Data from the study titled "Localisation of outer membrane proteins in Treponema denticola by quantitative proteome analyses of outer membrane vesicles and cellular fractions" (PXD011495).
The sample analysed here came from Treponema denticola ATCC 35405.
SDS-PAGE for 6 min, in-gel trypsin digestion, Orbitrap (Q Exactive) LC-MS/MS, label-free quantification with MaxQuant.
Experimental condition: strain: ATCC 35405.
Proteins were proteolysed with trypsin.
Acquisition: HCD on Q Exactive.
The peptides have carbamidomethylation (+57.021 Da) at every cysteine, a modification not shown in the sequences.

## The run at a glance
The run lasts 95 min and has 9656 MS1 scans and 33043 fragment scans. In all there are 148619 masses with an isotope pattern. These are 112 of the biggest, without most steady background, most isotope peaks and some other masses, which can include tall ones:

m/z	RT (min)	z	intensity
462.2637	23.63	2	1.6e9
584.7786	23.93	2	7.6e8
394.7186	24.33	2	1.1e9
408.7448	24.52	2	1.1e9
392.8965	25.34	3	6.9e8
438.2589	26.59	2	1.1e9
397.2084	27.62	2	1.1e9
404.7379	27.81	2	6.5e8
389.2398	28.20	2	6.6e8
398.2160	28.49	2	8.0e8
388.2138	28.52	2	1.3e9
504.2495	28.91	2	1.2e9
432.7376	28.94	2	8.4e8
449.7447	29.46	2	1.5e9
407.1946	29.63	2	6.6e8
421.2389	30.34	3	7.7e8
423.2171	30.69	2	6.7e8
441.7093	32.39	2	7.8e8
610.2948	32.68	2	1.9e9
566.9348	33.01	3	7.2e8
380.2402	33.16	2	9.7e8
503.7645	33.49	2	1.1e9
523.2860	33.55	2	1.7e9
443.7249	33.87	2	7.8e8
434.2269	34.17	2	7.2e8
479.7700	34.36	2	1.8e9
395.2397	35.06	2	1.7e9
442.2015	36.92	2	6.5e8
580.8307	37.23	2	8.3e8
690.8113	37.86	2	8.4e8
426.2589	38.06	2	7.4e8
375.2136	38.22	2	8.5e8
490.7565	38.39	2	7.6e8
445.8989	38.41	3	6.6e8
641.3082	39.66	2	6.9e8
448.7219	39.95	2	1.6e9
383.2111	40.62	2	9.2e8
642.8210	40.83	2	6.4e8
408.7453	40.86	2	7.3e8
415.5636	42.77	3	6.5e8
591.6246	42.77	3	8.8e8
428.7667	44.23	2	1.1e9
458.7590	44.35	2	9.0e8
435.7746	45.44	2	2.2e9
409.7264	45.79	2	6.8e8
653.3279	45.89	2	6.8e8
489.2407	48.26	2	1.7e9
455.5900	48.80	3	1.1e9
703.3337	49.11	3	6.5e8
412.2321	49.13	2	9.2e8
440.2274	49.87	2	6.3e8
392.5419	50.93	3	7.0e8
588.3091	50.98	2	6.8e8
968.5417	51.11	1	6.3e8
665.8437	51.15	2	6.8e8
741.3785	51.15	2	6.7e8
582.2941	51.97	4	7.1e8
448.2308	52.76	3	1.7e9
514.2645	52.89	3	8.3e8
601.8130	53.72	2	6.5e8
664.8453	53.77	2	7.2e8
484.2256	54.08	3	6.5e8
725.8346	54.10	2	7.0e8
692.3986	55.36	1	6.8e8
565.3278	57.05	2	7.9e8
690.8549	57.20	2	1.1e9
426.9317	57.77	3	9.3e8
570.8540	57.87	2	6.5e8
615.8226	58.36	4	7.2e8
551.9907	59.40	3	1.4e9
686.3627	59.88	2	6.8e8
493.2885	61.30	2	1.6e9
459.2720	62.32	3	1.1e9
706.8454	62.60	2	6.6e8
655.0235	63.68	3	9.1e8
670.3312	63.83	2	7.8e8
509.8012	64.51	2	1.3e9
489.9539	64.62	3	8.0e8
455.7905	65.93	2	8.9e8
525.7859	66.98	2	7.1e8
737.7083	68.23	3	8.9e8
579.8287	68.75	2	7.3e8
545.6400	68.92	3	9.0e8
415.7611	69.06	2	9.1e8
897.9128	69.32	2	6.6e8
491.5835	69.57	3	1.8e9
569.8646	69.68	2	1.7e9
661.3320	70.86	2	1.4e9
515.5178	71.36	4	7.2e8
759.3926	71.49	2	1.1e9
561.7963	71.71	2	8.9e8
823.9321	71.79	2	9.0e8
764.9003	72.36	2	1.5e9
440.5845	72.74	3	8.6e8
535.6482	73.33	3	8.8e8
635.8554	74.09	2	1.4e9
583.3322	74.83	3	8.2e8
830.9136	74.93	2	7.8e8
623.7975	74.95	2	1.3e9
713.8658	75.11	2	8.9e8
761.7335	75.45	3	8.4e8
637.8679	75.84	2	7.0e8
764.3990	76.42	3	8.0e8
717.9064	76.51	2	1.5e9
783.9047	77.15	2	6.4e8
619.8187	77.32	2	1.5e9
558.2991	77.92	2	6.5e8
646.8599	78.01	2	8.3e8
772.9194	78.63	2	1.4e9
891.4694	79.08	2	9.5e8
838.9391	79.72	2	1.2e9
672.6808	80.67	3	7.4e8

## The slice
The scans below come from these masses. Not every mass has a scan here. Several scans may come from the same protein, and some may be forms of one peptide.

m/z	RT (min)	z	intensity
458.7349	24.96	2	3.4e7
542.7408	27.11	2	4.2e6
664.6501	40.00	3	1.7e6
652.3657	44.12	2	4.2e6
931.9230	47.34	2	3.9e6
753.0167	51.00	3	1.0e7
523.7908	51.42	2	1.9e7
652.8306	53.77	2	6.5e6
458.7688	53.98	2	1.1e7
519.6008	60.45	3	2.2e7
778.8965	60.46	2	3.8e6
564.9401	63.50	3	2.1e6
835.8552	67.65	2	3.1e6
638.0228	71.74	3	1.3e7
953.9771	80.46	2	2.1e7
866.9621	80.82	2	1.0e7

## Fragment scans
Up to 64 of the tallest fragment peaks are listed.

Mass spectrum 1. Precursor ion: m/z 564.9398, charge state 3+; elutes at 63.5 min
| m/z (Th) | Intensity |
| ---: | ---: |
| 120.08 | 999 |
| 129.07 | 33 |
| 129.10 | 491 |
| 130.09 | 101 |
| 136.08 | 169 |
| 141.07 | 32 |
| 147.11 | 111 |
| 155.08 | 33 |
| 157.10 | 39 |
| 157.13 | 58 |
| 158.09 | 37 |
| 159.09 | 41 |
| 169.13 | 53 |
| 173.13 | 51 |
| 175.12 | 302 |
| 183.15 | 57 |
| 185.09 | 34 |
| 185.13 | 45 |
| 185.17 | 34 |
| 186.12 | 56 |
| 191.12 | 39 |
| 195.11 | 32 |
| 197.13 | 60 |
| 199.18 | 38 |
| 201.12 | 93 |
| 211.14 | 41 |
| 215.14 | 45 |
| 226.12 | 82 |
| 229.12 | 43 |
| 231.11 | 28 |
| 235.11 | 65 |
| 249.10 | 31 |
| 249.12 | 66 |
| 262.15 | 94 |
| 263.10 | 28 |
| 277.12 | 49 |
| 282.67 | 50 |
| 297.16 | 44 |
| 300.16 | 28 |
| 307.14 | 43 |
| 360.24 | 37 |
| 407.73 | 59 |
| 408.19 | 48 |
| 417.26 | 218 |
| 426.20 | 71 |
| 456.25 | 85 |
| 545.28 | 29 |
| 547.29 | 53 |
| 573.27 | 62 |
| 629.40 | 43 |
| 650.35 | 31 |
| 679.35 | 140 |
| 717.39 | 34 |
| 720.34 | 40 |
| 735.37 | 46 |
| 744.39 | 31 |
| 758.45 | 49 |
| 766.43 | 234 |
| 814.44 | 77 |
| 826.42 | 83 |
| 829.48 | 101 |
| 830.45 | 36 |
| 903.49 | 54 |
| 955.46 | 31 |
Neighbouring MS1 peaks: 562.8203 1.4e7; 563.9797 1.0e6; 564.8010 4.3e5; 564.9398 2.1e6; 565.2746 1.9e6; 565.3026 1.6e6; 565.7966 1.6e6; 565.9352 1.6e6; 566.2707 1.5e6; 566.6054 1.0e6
Peak assignments: {"y1 +R": 175.12, "y3 +GK": 360.24, "y4 +G": 417.26, "y5^2 +F": 282.67, "y6 +D": 679.35, "y7 +F": 826.42, "y8 +E": 955.46, "y1-NH3": 158.09, "b3-H2O": 297.16, "b4-H2O": 426.20, "b5-H2O": 573.27, "b6-H2O": 720.34, "Imm-F": 120.08}
Top hit: EGKEFFEFDFGGKR [99%]
Source protein: Hydrolase, carbon-nitrogen family (TDE_2666, Q73JA9)

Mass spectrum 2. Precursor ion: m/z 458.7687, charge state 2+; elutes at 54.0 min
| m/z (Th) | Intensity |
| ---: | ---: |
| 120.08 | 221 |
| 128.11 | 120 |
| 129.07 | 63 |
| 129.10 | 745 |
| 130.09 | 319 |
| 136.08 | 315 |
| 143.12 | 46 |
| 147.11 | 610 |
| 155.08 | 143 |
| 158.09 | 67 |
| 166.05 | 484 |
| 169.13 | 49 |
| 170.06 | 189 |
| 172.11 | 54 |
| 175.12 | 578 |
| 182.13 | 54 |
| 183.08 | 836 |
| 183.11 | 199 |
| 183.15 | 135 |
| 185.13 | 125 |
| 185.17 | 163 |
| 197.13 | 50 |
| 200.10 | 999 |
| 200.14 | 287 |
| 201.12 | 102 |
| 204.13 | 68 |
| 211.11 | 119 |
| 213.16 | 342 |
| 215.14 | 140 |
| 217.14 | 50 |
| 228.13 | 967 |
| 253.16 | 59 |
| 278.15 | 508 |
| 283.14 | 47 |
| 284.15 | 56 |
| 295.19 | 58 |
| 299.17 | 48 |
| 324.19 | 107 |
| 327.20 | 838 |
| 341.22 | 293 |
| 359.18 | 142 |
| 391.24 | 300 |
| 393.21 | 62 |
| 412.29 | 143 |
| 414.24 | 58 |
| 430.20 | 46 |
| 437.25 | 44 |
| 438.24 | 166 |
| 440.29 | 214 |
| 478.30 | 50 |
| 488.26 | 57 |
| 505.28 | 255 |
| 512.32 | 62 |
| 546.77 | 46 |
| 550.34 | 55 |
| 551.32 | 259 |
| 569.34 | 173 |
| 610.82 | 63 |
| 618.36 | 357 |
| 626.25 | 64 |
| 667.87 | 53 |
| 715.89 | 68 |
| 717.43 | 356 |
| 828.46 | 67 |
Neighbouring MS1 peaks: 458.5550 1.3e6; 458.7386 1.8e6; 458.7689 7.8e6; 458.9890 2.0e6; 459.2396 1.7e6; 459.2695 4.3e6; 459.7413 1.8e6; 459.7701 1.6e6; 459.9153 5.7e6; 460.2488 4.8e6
Peak assignments: {"y1 +K": 147.11, "y2 +M": 278.15, "y3 +L": 391.24, "y4 +N": 505.28, "y5 +L": 618.36, "y6 +V": 717.43, "b2 +AQ": 200.10, "b3 +V": 299.17, "y1-H2O": 129.10, "y1-NH3": 130.09, "y4-NH3": 488.26, "y7-NH3": 828.46, "b2-NH3": 183.08, "a2": 172.11, "int(VLN)": 327.20, "int(QVL)": 341.22, "int(NLM)": 359.18, "int(VLNL)": 440.29}
Top hit: AQVLNLMK [99%]
Source protein: Oligopeptide/dipeptide ABC transporter, ATP-binding protein (TDE_1271, Q73N84)

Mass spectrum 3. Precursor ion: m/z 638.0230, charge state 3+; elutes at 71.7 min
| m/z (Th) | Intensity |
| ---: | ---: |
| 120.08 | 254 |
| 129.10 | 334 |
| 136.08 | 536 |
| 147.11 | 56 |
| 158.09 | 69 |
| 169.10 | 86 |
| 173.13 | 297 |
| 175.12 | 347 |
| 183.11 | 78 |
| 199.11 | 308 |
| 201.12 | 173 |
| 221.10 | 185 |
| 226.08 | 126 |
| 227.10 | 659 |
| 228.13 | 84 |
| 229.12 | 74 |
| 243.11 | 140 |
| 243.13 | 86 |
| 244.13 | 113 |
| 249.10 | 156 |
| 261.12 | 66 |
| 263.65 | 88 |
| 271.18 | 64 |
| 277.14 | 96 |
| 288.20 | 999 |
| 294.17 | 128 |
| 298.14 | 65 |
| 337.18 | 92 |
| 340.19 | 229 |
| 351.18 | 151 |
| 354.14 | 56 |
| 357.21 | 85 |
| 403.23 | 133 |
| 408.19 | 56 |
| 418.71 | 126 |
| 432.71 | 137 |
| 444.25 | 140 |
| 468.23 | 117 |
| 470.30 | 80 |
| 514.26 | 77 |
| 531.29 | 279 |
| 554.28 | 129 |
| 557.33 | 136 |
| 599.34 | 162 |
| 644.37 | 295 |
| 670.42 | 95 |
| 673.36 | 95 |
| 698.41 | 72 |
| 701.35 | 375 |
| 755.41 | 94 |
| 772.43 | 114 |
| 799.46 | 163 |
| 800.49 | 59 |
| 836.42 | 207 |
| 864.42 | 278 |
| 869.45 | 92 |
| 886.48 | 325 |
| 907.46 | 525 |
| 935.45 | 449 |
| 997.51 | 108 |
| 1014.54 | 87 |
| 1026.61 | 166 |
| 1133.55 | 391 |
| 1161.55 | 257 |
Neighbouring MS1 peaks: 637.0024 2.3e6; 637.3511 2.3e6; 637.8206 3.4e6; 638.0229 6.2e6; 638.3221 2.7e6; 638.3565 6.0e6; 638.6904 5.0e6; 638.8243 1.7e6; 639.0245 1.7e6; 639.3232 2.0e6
Peak assignments: {"y1 +R": 175.12, "y2 +L": 288.20, "y3 +D": 403.23, "y4 +Q": 531.29, "y5 +I": 644.37, "y6 +Q": 772.43, "y7 +N": 886.48, "y8 +Q": 1014.54, "b2 +TV": 201.12, "b4 +KD": 444.25, "b5 +I": 557.33, "b6 +L": 670.42, "b7 +E": 799.46, "y1-NH3": 158.09, "y2-NH3": 271.18, "y4-NH3": 514.26, "y7-NH3": 869.45, "y8-NH3": 997.51, "b2-H2O": 183.11, "a2": 173.13, "int(KDI)": 357.21}
Top hit: TVKDILEVQNQIQDLR [99%]
Source protein: DUF4349 domain-containing protein (TDE_2679, Q73J96)

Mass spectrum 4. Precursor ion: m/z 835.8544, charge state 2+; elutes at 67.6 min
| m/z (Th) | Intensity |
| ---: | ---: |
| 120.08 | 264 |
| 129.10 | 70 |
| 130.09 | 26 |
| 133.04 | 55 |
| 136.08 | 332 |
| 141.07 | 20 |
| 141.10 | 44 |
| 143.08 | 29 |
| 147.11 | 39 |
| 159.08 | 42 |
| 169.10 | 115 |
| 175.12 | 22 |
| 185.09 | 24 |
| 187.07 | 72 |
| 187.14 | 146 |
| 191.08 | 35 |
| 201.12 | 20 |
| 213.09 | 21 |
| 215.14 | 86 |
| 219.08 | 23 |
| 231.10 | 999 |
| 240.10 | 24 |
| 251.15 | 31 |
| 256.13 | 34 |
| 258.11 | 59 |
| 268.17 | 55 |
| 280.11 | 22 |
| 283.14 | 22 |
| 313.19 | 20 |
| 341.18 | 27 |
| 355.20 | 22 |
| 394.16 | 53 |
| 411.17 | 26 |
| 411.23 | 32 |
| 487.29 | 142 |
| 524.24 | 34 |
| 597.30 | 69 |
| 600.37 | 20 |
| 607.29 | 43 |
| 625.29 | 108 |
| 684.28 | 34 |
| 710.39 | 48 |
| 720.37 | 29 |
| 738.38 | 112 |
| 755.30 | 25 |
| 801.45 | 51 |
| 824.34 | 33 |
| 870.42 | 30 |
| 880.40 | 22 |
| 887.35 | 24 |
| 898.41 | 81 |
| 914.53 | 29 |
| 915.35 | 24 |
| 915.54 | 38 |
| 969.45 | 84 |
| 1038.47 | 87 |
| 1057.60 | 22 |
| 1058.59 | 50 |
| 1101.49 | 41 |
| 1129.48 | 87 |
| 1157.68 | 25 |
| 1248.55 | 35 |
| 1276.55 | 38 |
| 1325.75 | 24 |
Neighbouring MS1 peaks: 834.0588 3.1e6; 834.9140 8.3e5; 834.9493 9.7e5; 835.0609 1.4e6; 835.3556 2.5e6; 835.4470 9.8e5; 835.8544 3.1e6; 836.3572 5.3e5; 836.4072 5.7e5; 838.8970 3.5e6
Peak assignments: {"y2 +PD": 231.10, "y3 +Y": 394.16, "b2 +TL": 215.14, "b6": 625.29, "b7 +L": 738.38, "b8 +C": 898.41, "b9 +A": 969.45, "b10 +C": 1129.48, "b11 +F": 1276.55, "y2-H2O": 213.09, "b3-H2O": 268.17, "b4-H2O": 355.20, "b6-H2O": 607.29, "b7-H2O": 720.37, "b8-H2O": 880.40, "a2": 187.14, "a6": 597.30, "a7": 710.39, "a10": 1101.49, "a11": 1248.55, "int(AS-H2O)": 141.07, "int(AS)": 159.08, "int(HL)": 251.15, "Imm-F": 120.08, "Imm-C(cam)": 133.04, "Imm-Y": 136.08}
Top hit: TLASDHLCACFYPD at M+1 [99%]
Source protein: Oligopeptide/dipeptide ABC transporter, ATP-binding protein (TDE_1271, Q73N84)

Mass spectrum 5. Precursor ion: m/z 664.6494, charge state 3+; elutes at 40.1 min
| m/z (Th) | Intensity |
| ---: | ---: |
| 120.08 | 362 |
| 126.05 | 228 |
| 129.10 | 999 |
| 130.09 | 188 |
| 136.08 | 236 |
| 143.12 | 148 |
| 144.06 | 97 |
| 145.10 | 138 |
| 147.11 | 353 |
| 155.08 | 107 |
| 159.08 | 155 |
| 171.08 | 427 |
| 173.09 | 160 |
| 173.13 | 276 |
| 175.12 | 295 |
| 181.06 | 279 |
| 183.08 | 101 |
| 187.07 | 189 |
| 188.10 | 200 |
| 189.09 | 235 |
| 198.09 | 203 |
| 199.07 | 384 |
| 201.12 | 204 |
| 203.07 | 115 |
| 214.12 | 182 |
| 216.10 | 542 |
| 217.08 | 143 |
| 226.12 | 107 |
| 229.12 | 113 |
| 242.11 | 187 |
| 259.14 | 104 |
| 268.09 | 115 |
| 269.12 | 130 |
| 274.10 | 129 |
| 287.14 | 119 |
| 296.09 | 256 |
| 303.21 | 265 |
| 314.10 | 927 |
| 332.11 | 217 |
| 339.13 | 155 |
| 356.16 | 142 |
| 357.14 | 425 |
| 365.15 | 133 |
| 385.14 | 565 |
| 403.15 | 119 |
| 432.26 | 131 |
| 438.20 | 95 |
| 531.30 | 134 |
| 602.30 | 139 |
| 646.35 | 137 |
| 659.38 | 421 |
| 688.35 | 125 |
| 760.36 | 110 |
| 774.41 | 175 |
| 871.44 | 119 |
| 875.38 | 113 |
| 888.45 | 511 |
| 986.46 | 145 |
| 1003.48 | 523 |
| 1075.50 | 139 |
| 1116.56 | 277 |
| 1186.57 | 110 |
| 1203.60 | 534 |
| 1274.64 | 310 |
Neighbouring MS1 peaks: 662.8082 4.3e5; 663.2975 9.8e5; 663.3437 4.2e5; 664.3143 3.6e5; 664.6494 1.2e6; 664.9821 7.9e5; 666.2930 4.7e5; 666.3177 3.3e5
Peak assignments: {"y1 +K": 147.11, "y2 +R": 303.21, "y3 +E": 432.26, "y5 +NI": 659.38, "y6 +D": 774.41, "y7 +N": 888.45, "y8 +D": 1003.48, "y9 +L": 1116.56, "y10 +S": 1203.60, "y10^2": 602.30, "y11 +A": 1274.64, "y12^2 +T": 688.35, "b2 +ES": 217.08, "b3 +D": 332.11, "b4 +A": 403.15, "y1-H2O": 129.10, "y1-NH3": 130.09, "y7-NH3": 871.44, "y8-NH3": 986.46, "y10-NH3": 1186.57, "b2-H2O": 199.07, "b3-H2O": 314.10, "b4-H2O": 385.14, "a2": 189.09, "int(TA-CO)": 145.10, "int(TA-H2O)": 155.08, "int(AS)": 159.08, "int(TA)": 173.09, "int(SL-CO)": 173.13, "int(DA)": 187.07, "int(NT-CO)": 188.10, "int(NT-H2O)": 198.09, "int(SL)": 201.12, "int(SD)": 203.07, "int(VN)": 214.12, "int(NT)": 216.10, "int(LD)": 229.12, "int(NTA-H2O)": 269.12, "int(SDA)": 274.10, "int(NTA)": 287.14}
Top hit: ESDAVNTASLDNDNIERK at M+1 [98%]
Source protein: DUF4349 domain-containing protein (TDE_2679, Q73J96)

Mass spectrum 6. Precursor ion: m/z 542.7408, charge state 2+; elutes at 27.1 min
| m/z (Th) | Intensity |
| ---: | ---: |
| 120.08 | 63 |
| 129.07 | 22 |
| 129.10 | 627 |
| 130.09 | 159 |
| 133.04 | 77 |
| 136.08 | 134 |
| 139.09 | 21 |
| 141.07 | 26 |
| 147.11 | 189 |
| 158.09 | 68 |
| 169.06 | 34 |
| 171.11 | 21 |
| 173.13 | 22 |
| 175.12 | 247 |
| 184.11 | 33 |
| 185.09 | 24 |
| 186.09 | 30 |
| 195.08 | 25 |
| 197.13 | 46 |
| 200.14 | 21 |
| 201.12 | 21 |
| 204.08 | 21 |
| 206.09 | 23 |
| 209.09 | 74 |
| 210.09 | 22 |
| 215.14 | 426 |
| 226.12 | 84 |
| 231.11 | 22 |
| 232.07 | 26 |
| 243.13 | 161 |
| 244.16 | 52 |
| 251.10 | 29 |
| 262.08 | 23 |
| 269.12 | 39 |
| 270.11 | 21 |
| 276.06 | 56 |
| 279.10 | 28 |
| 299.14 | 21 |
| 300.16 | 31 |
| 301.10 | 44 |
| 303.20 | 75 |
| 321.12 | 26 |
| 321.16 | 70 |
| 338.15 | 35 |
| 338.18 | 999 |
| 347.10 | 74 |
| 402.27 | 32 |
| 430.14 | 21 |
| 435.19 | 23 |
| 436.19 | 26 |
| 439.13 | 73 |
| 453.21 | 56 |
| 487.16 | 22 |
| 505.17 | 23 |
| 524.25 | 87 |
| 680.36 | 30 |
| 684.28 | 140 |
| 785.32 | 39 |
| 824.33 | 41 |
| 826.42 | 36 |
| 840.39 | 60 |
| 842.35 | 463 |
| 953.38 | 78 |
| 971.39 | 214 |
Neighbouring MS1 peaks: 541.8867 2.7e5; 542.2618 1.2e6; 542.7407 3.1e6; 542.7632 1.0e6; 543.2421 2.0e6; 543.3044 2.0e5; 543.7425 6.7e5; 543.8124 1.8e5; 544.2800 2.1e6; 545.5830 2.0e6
Peak assignments: {"y1 +R": 175.12, "y2 +Y": 338.18, "y3 +D": 453.21, "y4 +A": 524.25, "y5 +C": 684.28, "y6 +T": 785.32, "y7 +G": 842.35, "y8 +E": 971.39, "b2 +IE": 243.13, "b3 +G": 300.16, "y1-NH3": 158.09, "y2-NH3": 321.16, "y3-NH3": 436.19, "y7-H2O": 824.33, "y8-H2O": 953.38, "a2": 215.14, "int(CA-CO)": 204.08, "int(CA)": 232.07, "int(DY-CO)": 251.10, "int(TC)": 262.08, "int(DY)": 279.10, "int(CAD)": 347.10, "Imm-C(cam)": 133.04, "Imm-Y": 136.08}
Top hit: IEGTCADYR [99%]
Source protein: Hydrolase, carbon-nitrogen family (TDE_2666, Q73JA9)

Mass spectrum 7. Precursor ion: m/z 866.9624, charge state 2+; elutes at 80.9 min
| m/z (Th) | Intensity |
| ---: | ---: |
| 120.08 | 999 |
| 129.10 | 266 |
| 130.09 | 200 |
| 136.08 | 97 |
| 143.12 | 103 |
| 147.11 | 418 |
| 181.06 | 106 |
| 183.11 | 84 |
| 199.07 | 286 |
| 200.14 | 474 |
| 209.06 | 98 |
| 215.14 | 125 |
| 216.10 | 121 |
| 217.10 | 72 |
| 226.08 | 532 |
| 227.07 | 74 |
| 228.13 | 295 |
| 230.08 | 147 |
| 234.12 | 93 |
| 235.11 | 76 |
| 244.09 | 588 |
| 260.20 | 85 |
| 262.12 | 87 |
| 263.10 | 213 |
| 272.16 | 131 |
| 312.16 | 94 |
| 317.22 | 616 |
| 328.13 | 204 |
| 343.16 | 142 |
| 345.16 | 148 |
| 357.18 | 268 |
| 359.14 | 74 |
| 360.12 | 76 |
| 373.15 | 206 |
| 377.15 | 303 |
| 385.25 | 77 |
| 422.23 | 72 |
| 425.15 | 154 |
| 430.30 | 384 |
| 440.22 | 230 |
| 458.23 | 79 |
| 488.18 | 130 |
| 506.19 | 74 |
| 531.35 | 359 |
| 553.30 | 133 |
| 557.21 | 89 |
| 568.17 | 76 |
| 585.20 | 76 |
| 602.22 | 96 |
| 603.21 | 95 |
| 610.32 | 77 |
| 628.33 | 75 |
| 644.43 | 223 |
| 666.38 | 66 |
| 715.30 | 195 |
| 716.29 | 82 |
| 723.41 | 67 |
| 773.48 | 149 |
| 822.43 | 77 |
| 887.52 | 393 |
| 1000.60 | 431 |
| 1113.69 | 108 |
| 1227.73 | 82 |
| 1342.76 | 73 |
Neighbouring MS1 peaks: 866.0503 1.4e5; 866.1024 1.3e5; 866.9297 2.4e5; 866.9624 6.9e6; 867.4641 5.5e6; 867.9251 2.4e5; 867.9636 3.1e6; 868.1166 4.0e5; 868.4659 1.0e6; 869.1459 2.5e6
Peak assignments: {"y1 +K": 147.11, "y2 +I": 260.20, "y3 +G": 317.22, "y4 +I": 430.30, "y5 +T": 531.35, "y6 +L": 644.43, "y7 +E": 773.48, "y8 +N": 887.52, "y9 +L": 1000.60, "y10 +L": 1113.69, "y11 +N": 1227.73, "y12 +D": 1342.76, "b2 +EN": 244.09, "b4 +FD": 506.19, "y1-H2O": 129.10, "y1-NH3": 130.09, "b2-H2O": 226.08, "b2-NH3": 227.07, "b3-H2O": 373.15, "b4-H2O": 488.18, "b5-H2O": 602.22, "b5-NH3": 603.21, "b6-H2O": 715.30, "b6-NH3": 716.29, "a2": 216.10, "int(NL-CO)": 200.14, "int(LT)": 215.14, "int(NL)": 228.13, "int(DN)": 230.08, "int(NF-CO)": 234.12, "int(FD-CO)": 235.11, "int(NF)": 262.12, "int(FD)": 263.10, "int(TIG)": 272.16, "int(DNL)": 343.16, "int(LNE)": 357.18, "int(NFD)": 377.15, "int(LTIG)": 385.25, "int(NELT)": 458.23, "Imm-F": 120.08}
Top hit: ENFDNLLNELTIGIK [99%]
Source protein: DUF4349 domain-containing protein (TDE_2679, Q73J96)

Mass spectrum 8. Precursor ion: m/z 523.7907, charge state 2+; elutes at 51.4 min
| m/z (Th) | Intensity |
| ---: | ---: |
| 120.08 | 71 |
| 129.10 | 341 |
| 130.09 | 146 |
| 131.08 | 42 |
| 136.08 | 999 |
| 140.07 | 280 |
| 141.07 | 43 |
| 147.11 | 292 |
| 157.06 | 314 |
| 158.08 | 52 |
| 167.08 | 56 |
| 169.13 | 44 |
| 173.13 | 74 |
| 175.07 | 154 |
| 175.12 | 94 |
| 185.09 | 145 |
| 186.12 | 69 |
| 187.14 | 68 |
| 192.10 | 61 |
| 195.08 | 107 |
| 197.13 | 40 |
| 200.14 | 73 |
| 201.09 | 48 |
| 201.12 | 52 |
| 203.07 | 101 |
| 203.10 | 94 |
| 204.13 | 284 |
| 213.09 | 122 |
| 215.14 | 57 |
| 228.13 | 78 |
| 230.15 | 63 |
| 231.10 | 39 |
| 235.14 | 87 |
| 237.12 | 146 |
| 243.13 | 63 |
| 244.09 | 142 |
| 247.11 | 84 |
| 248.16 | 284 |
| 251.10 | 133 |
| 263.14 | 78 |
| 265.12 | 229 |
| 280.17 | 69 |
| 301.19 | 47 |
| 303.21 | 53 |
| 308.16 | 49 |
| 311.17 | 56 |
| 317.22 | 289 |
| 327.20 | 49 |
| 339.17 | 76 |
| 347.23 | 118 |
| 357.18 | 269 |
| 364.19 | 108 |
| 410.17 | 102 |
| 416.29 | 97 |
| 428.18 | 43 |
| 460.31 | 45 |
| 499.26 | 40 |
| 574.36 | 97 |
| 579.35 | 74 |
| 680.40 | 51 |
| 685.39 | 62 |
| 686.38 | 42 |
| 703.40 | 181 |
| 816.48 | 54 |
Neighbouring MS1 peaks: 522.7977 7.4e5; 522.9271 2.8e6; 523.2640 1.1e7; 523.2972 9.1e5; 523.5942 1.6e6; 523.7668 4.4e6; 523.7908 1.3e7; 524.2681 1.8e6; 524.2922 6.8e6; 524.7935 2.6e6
Peak assignments: {"y1 +K": 147.11, "y2 +T": 248.16, "y3 +V": 347.23, "y4 +L": 460.31, "y5 +N": 574.36, "y6 +E": 703.40, "y7 +I": 816.48, "b2 +ET": 231.10, "y1-H2O": 129.10, "y1-NH3": 130.09, "y2-H2O": 230.15, "y6-H2O": 685.39, "b2-H2O": 213.09, "a2": 203.10, "int(NLV)": 327.20, "int(IEN-H2O)": 339.17, "int(IEN)": 357.18}
Top hit: ETIENLVTK [99%]
Source protein: DUF4349 domain-containing protein (TDE_2679, Q73J96)

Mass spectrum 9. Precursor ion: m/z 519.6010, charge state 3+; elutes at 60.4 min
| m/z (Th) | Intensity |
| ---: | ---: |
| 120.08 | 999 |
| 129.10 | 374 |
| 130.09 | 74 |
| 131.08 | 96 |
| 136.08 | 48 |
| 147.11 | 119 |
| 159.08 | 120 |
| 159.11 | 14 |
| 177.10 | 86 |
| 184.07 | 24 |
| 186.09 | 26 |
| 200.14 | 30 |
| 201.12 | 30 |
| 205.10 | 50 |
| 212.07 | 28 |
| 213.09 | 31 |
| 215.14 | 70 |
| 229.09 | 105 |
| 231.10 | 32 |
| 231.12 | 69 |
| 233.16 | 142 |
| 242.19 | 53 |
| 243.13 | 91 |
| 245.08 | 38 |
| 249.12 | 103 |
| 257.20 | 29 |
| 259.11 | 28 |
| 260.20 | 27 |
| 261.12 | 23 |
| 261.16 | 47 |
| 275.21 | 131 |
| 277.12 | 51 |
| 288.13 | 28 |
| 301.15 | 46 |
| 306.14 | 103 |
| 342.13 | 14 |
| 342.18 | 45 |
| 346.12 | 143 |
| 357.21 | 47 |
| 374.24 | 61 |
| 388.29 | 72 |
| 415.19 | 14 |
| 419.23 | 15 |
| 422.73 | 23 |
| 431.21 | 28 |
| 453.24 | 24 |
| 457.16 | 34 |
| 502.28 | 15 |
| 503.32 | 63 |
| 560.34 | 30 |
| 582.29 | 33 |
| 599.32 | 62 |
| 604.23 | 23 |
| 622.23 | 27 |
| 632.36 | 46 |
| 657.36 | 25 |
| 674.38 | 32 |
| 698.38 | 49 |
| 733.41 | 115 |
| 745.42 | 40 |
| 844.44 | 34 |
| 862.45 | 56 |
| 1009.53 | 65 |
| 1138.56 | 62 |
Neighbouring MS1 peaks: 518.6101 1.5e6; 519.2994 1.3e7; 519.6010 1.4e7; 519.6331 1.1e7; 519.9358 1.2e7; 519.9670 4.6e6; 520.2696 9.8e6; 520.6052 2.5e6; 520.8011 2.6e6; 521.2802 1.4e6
Peak assignments: {"y1 +K": 147.11, "y2 +K": 275.21, "y3 +I": 388.29, "y4 +D": 503.32, "y5 +E": 632.36, "y6 +T": 733.41, "y7 +E": 862.45, "y8 +F": 1009.53, "y9 +E": 1138.56, "b2 +TG": 159.08, "b3 +F": 306.14, "b4 +I": 419.23, "y1-H2O": 129.10, "y1-NH3": 130.09, "y2-H2O": 257.20, "y7-H2O": 844.44, "y7-H2O^2": 422.73, "b3-H2O": 288.13, "a2": 131.08, "int(GF-CO)": 177.10, "int(GF)": 205.10, "int(ET-H2O)": 213.09, "int(IE-CO)": 215.14, "int(ET)": 231.10, "int(FI-CO)": 233.16, "int(IK)": 242.19, "int(IE)": 243.13, "int(ED)": 245.08, "int(EF-CO)": 249.12, "int(EF-H2O)": 259.11, "int(FI)": 261.16, "int(EF)": 277.12, "int(TED)": 346.12, "int(DIK)": 357.21, "Imm-F": 120.08}
Top hit: TGFIEFETEDIKK [99%]
Source protein: DUF4349 domain-containing protein (TDE_2679, Q73J96)

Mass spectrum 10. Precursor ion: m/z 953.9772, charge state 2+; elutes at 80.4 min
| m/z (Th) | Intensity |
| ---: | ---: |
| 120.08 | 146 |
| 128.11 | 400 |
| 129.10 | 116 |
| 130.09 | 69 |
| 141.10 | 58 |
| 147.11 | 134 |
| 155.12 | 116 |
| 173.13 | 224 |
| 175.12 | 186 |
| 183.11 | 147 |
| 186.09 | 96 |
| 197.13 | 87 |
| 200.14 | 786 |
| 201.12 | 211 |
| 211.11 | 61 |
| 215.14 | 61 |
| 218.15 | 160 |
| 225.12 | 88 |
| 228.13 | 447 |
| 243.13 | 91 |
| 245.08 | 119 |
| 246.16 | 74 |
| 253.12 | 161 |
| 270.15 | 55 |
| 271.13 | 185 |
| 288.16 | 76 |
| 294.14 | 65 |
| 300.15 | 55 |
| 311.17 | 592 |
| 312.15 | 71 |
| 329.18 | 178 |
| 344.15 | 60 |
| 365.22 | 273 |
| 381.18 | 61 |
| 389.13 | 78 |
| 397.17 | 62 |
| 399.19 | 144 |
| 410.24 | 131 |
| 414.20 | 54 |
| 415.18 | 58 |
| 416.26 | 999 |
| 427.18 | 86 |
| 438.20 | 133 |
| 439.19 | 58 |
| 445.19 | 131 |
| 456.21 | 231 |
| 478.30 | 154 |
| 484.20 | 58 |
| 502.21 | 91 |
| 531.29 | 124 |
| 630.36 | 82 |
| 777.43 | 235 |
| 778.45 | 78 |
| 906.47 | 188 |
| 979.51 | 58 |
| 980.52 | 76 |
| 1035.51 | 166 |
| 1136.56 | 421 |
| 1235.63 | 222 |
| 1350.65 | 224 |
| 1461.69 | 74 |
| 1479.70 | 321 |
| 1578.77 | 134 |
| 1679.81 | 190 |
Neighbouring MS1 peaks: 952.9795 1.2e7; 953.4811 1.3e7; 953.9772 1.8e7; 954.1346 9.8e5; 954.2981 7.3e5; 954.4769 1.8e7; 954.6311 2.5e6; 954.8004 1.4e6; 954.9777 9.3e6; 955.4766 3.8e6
Peak assignments: {"y1 +R": 175.12, "y2 +A": 246.16, "y4 +GL": 416.26, "y5 +D": 531.29, "y6 +V": 630.36, "y7 +F": 777.43, "y8 +E": 906.47, "y9 +E": 1035.51, "y10 +T": 1136.56, "y11 +V": 1235.63, "y12 +D": 1350.65, "y13 +E": 1479.70, "y14 +V": 1578.77, "y15 +T": 1679.81, "b2 +NI": 228.13, "b3 +T": 329.18, "y13-H2O": 1461.69, "b2-NH3": 211.11, "b3-H2O": 311.17, "b4-H2O": 410.24, "a2": 200.14, "int(TV-CO)": 173.13, "int(TV-H2O)": 183.11, "int(IT-H2O)": 197.13, "int(TV)": 201.12, "int(IT)": 215.14, "int(ED)": 245.08, "int(VED)": 344.15, "int(TVED)": 445.19, "Imm-F": 120.08}
Top hit: NITVEDVTEEFVDGLAR [99%]
Source protein: DUF4349 domain-containing protein (TDE_2679, Q73J96)

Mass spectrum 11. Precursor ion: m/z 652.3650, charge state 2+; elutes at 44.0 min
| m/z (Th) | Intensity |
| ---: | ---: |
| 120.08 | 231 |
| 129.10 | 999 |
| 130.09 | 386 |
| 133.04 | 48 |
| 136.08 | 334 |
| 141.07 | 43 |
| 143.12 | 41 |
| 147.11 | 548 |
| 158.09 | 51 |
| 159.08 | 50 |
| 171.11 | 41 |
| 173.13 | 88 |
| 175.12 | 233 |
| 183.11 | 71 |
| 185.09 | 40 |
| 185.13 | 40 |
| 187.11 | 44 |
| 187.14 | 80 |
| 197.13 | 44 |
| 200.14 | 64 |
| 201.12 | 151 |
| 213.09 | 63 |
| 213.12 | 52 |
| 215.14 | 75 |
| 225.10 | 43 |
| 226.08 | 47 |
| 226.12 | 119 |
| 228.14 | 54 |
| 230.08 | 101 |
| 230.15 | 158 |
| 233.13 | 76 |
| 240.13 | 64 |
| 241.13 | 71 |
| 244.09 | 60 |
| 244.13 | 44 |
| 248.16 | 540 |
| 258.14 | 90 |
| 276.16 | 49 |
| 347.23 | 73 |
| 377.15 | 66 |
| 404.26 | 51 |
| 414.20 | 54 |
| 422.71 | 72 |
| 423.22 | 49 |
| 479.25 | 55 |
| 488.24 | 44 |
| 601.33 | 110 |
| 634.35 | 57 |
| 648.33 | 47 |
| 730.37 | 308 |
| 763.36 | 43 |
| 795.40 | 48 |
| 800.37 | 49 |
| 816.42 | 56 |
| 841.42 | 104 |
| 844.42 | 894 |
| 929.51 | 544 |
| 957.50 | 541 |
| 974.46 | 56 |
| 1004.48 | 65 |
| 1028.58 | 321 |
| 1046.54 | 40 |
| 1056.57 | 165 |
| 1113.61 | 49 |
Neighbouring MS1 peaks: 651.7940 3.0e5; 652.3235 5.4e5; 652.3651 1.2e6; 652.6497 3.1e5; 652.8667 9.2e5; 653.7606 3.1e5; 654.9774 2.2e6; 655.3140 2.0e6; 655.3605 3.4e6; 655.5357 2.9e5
Compared with scan 8, the neutral mass is about 257.15 Da heavier. The peaks in common include scan 8's y1, y2 and y3. Shifted by that mass: that scan's b2 to 488.24 (b4 here).
Peak assignments: {"y1 +K": 147.11, "y2 +T": 248.16, "y3 +V": 347.23, "b4": 488.24, "b5 +I": 601.33, "b6 +E": 730.37, "b7 +N": 844.42, "b7^2": 422.71, "b8 +L": 957.50, "b8^2": 479.25, "b9 +V": 1056.57, "y1-H2O": 129.10, "y1-NH3": 130.09, "y2-H2O": 230.15, "b2-NH3": 241.13, "b7-NH3^2": 414.20, "a7": 816.42, "a8": 929.51, "a9": 1028.58, "int(VT-CO)": 173.13, "int(VT-H2O)": 183.11, "int(TI-CO)": 187.14, "int(TI-H2O)": 197.13, "int(NL-CO)": 200.14, "int(VT)": 201.12, "int(TI)": 215.14, "int(EN-H2O)": 226.08, "int(NL)": 228.14, "int(EN)": 244.09}
Top hit: TRETIENLVTK [99%]
Source protein: DUF4349 domain-containing protein (TDE_2679, Q73J96)

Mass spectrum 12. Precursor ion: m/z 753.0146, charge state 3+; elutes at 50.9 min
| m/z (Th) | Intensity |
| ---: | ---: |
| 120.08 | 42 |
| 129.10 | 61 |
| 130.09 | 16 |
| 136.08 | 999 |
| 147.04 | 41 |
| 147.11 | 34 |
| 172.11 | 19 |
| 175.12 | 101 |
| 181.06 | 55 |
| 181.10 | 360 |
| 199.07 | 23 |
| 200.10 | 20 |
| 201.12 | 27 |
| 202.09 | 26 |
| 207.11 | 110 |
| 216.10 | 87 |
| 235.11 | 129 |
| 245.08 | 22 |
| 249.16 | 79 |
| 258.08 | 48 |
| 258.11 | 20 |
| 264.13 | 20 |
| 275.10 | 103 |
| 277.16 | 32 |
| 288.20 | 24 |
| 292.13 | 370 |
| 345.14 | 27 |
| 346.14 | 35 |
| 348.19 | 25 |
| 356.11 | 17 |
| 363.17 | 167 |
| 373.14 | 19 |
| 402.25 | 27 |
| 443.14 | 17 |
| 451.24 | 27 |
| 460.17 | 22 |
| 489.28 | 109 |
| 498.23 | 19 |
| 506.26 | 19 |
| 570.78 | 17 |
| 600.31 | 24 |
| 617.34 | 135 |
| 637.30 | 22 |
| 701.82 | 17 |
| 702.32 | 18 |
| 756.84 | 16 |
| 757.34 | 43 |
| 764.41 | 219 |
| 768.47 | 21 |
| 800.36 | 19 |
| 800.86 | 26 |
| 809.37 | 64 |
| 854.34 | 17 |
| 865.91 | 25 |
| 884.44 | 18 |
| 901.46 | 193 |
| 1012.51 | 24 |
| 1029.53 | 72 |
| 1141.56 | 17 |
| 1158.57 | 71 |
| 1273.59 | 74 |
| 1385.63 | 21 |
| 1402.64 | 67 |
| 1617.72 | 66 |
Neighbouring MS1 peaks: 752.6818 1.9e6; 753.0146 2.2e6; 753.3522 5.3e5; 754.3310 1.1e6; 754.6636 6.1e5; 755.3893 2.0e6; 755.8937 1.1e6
Peak assignments: {"y1 +R": 175.12, "y2 +I": 288.20, "y3 +N": 402.25, "y4 +S": 489.28, "y5 +Q": 617.34, "y6 +F": 764.41, "y7 +H": 901.46, "y7^2": 451.24, "y8 +Q": 1029.53, "y9 +E": 1158.57, "y10 +D": 1273.59, "y10^2": 637.30, "y11 +E": 1402.64, "y11^2": 701.82, "y13 +SQ": 1617.72, "y13^2": 809.37, "y14^2 +I": 865.91, "b2 +YQ": 292.13, "b3 +A": 363.17, "y5-NH3": 600.31, "y7-NH3": 884.44, "y8-H2O^2": 506.26, "y9-H2O^2": 570.78, "y12-H2O^2": 756.84, "y12-NH3^2": 757.34, "y13-H2O^2": 800.36, "y13-NH3^2": 800.86, "b2-NH3": 275.10, "b3-NH3": 346.14, "a2": 264.13, "int(QA-CO)": 172.11, "int(QA)": 200.10, "int(IS)": 201.12, "int(AY-CO)": 207.11, "int(SQ)": 216.10, "int(AY)": 235.11, "int(ED)": 245.08, "int(YI-CO)": 249.16, "int(QE)": 258.11, "int(YI)": 277.16, "int(AYI)": 348.19, "int(QED)": 373.14, "int(SQED)": 460.17, "Imm-F": 120.08, "Imm-Y": 136.08, "y11^2 13C": 702.32}
Top hit: YQAYISQEDEQHFQSNIR at M+1 [99%]
Source protein: DUF4349 domain-containing protein (TDE_2679, Q73J96)

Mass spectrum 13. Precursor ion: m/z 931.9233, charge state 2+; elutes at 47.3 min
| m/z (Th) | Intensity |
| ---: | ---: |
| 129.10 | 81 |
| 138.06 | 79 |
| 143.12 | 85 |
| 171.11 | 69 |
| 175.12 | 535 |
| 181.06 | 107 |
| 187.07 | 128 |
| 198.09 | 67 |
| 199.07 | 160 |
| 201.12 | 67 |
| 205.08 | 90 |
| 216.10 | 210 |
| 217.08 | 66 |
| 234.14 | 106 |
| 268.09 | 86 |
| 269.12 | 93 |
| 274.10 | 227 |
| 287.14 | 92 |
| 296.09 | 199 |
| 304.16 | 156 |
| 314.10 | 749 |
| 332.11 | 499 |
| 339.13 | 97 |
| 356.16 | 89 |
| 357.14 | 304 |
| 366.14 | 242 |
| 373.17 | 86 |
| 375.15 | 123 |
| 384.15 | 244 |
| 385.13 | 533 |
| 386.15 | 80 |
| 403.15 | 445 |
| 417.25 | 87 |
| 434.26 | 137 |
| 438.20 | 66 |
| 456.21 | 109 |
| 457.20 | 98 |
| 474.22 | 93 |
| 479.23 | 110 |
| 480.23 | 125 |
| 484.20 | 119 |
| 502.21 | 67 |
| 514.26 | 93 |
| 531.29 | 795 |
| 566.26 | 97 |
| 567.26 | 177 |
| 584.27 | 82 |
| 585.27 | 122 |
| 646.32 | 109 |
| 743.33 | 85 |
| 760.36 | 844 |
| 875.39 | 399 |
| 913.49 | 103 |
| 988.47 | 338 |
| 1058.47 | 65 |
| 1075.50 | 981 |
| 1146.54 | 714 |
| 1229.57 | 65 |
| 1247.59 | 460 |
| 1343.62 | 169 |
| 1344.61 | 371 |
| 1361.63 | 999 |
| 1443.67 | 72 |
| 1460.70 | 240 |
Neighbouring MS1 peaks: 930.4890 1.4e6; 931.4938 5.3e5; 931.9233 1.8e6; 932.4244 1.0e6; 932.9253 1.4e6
Peak assignments: {"y1 +R": 175.12, "y2 +E": 304.16, "y3 +I": 417.25, "y4 +N": 531.29, "y5 +D": 646.32, "y6 +N": 760.36, "y9 +SLD": 1075.50, "y10 +A": 1146.54, "y11 +T": 1247.59, "y12 +N": 1361.63, "y13 +V": 1460.70, "b2 +ES": 217.08, "b3 +D": 332.11, "b4 +A": 403.15, "b5 +V": 502.21, "y2-NH3": 287.14, "y4-NH3": 514.26, "y6-NH3": 743.33, "y9-NH3": 1058.47, "y11-H2O": 1229.57, "y12-H2O": 1343.62, "y12-NH3": 1344.61, "y13-NH3": 1443.67, "b2-H2O": 199.07, "b3-H2O": 314.10, "b4-H2O": 385.13, "b5-H2O": 484.20, "a4": 375.15, "int(AV-CO)": 143.12, "int(AV)": 171.11, "int(DA)": 187.07, "int(NT-H2O)": 198.09, "int(SL)": 201.12, "int(NT)": 216.10, "int(SDA)": 274.10, "int(SDAV)": 373.17}
Top hit: ESDAVNTASLDNDNIER [99%]
Source protein: DUF4349 domain-containing protein (TDE_2679, Q73J96)

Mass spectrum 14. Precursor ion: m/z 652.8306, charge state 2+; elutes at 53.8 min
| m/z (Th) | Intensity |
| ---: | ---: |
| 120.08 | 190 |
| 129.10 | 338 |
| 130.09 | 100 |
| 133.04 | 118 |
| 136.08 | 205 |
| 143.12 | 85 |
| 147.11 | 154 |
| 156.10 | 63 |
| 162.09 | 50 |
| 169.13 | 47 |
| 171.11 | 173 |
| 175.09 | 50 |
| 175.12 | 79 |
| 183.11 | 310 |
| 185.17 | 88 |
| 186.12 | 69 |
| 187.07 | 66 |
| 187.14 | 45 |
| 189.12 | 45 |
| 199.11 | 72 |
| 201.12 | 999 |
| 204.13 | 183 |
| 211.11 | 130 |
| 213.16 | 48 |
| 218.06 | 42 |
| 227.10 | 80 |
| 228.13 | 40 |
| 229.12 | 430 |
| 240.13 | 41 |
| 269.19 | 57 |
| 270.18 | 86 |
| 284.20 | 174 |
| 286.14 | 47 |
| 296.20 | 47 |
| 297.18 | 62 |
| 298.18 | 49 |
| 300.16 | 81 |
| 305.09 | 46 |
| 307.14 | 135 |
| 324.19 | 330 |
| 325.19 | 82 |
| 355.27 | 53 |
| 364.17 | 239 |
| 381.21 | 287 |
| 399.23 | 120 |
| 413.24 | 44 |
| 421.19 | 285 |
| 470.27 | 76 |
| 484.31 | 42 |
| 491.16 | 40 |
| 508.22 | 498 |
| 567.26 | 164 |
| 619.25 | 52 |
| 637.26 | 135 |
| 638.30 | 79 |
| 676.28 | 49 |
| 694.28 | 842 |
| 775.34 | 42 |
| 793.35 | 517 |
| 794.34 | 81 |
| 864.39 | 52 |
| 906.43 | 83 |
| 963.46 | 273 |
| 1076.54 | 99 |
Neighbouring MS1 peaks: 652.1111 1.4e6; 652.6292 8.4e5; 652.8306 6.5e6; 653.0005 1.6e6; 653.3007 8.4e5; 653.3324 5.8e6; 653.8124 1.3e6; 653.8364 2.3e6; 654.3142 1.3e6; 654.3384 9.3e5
Peak assignments: {"y1 +K": 147.11, "y2 +G": 204.13, "y3 +C": 364.17, "y4 +G": 421.19, "y5 +S": 508.22, "y6 +E": 637.26, "y7 +G": 694.28, "y8 +V": 793.35, "y9 +L": 906.43, "y10 +G": 963.46, "y11 +L": 1076.54, "b2 +EV": 229.12, "b4 +LG": 399.23, "y1-H2O": 129.10, "y1-NH3": 130.09, "y2-H2O": 186.12, "y6-H2O": 619.25, "y7-H2O": 676.28, "y8-H2O": 775.34, "b2-H2O": 211.11, "b3-H2O": 324.19, "b4-H2O": 381.21, "a2": 201.12, "int(LG-CO)": 143.12, "int(LG)": 171.11, "int(VL-CO)": 185.17, "int(GE)": 187.07, "int(VL)": 213.16, "int(GC)": 218.06, "int(VLG)": 270.18, "int(LGL)": 284.20, "int(VGE)": 286.14, "int(SGC)": 305.09, "Imm-C(cam)": 133.04}
Top hit: EVLGLVGESGCGK [99%]
Source protein: Oligopeptide/dipeptide ABC transporter, ATP-binding protein (TDE_1271, Q73N84)

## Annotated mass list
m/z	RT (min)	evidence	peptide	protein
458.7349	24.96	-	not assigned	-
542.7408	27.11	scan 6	IEGTCADYR	Hydrolase, carbon-nitrogen family (Q73JA9)
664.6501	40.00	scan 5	ESDAVNTASLDNDNIERK at M+1	DUF4349 domain-containing protein (Q73J96)
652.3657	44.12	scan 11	TRETIENLVTK	DUF4349 domain-containing protein (Q73J96)
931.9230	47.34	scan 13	ESDAVNTASLDNDNIER	DUF4349 domain-containing protein (Q73J96)
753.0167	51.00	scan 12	YQAYISQEDEQHFQSNIR at M+1	DUF4349 domain-containing protein (Q73J96)
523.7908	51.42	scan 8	ETIENLVTK	DUF4349 domain-containing protein (Q73J96)
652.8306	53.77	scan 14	EVLGLVGESGCGK	Oligopeptide/dipeptide ABC transporter, ATP-binding protein (Q73N84)
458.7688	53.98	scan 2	AQVLNLMK	Oligopeptide/dipeptide ABC transporter, ATP-binding protein (Q73N84)
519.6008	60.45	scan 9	TGFIEFETEDIKK	DUF4349 domain-containing protein (Q73J96)
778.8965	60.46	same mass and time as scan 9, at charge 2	TGFIEFETEDIKK	DUF4349 domain-containing protein (Q73J96)
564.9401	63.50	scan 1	EGKEFFEFDFGGKR	Hydrolase, carbon-nitrogen family (Q73JA9)
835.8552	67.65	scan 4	TLASDHLCACFYPD at M+1	Oligopeptide/dipeptide ABC transporter, ATP-binding protein (Q73N84)
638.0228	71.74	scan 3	TVKDILEVQNQIQDLR	DUF4349 domain-containing protein (Q73J96)
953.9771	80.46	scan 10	NITVEDVTEEFVDGLAR	DUF4349 domain-containing protein (Q73J96)
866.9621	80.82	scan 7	ENFDNLLNELTIGIK	DUF4349 domain-containing protein (Q73J96)

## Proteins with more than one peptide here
- Scans 1 and 6: 2 peptides of Hydrolase, carbon-nitrogen family (TDE_2666, Q73JA9). These scans cover residues 121-143 of its 243 residues.
- Scans 2, 4 and 14: 3 peptides of Oligopeptide/dipeptide ABC transporter, ATP-binding protein (TDE_1271, Q73N84). These scans cover residues 44-56, 193-200 and 310-323 of its 323 residues.
- Scans 3, 5, 7, 8, 9, 10, 11, 12 and 13: 9 peptides of DUF4349 domain-containing protein (TDE_2679, Q73J96). These scans cover residues 58-75, 79-120, 130-144, 150-166 and 186-201 of its 294 residues.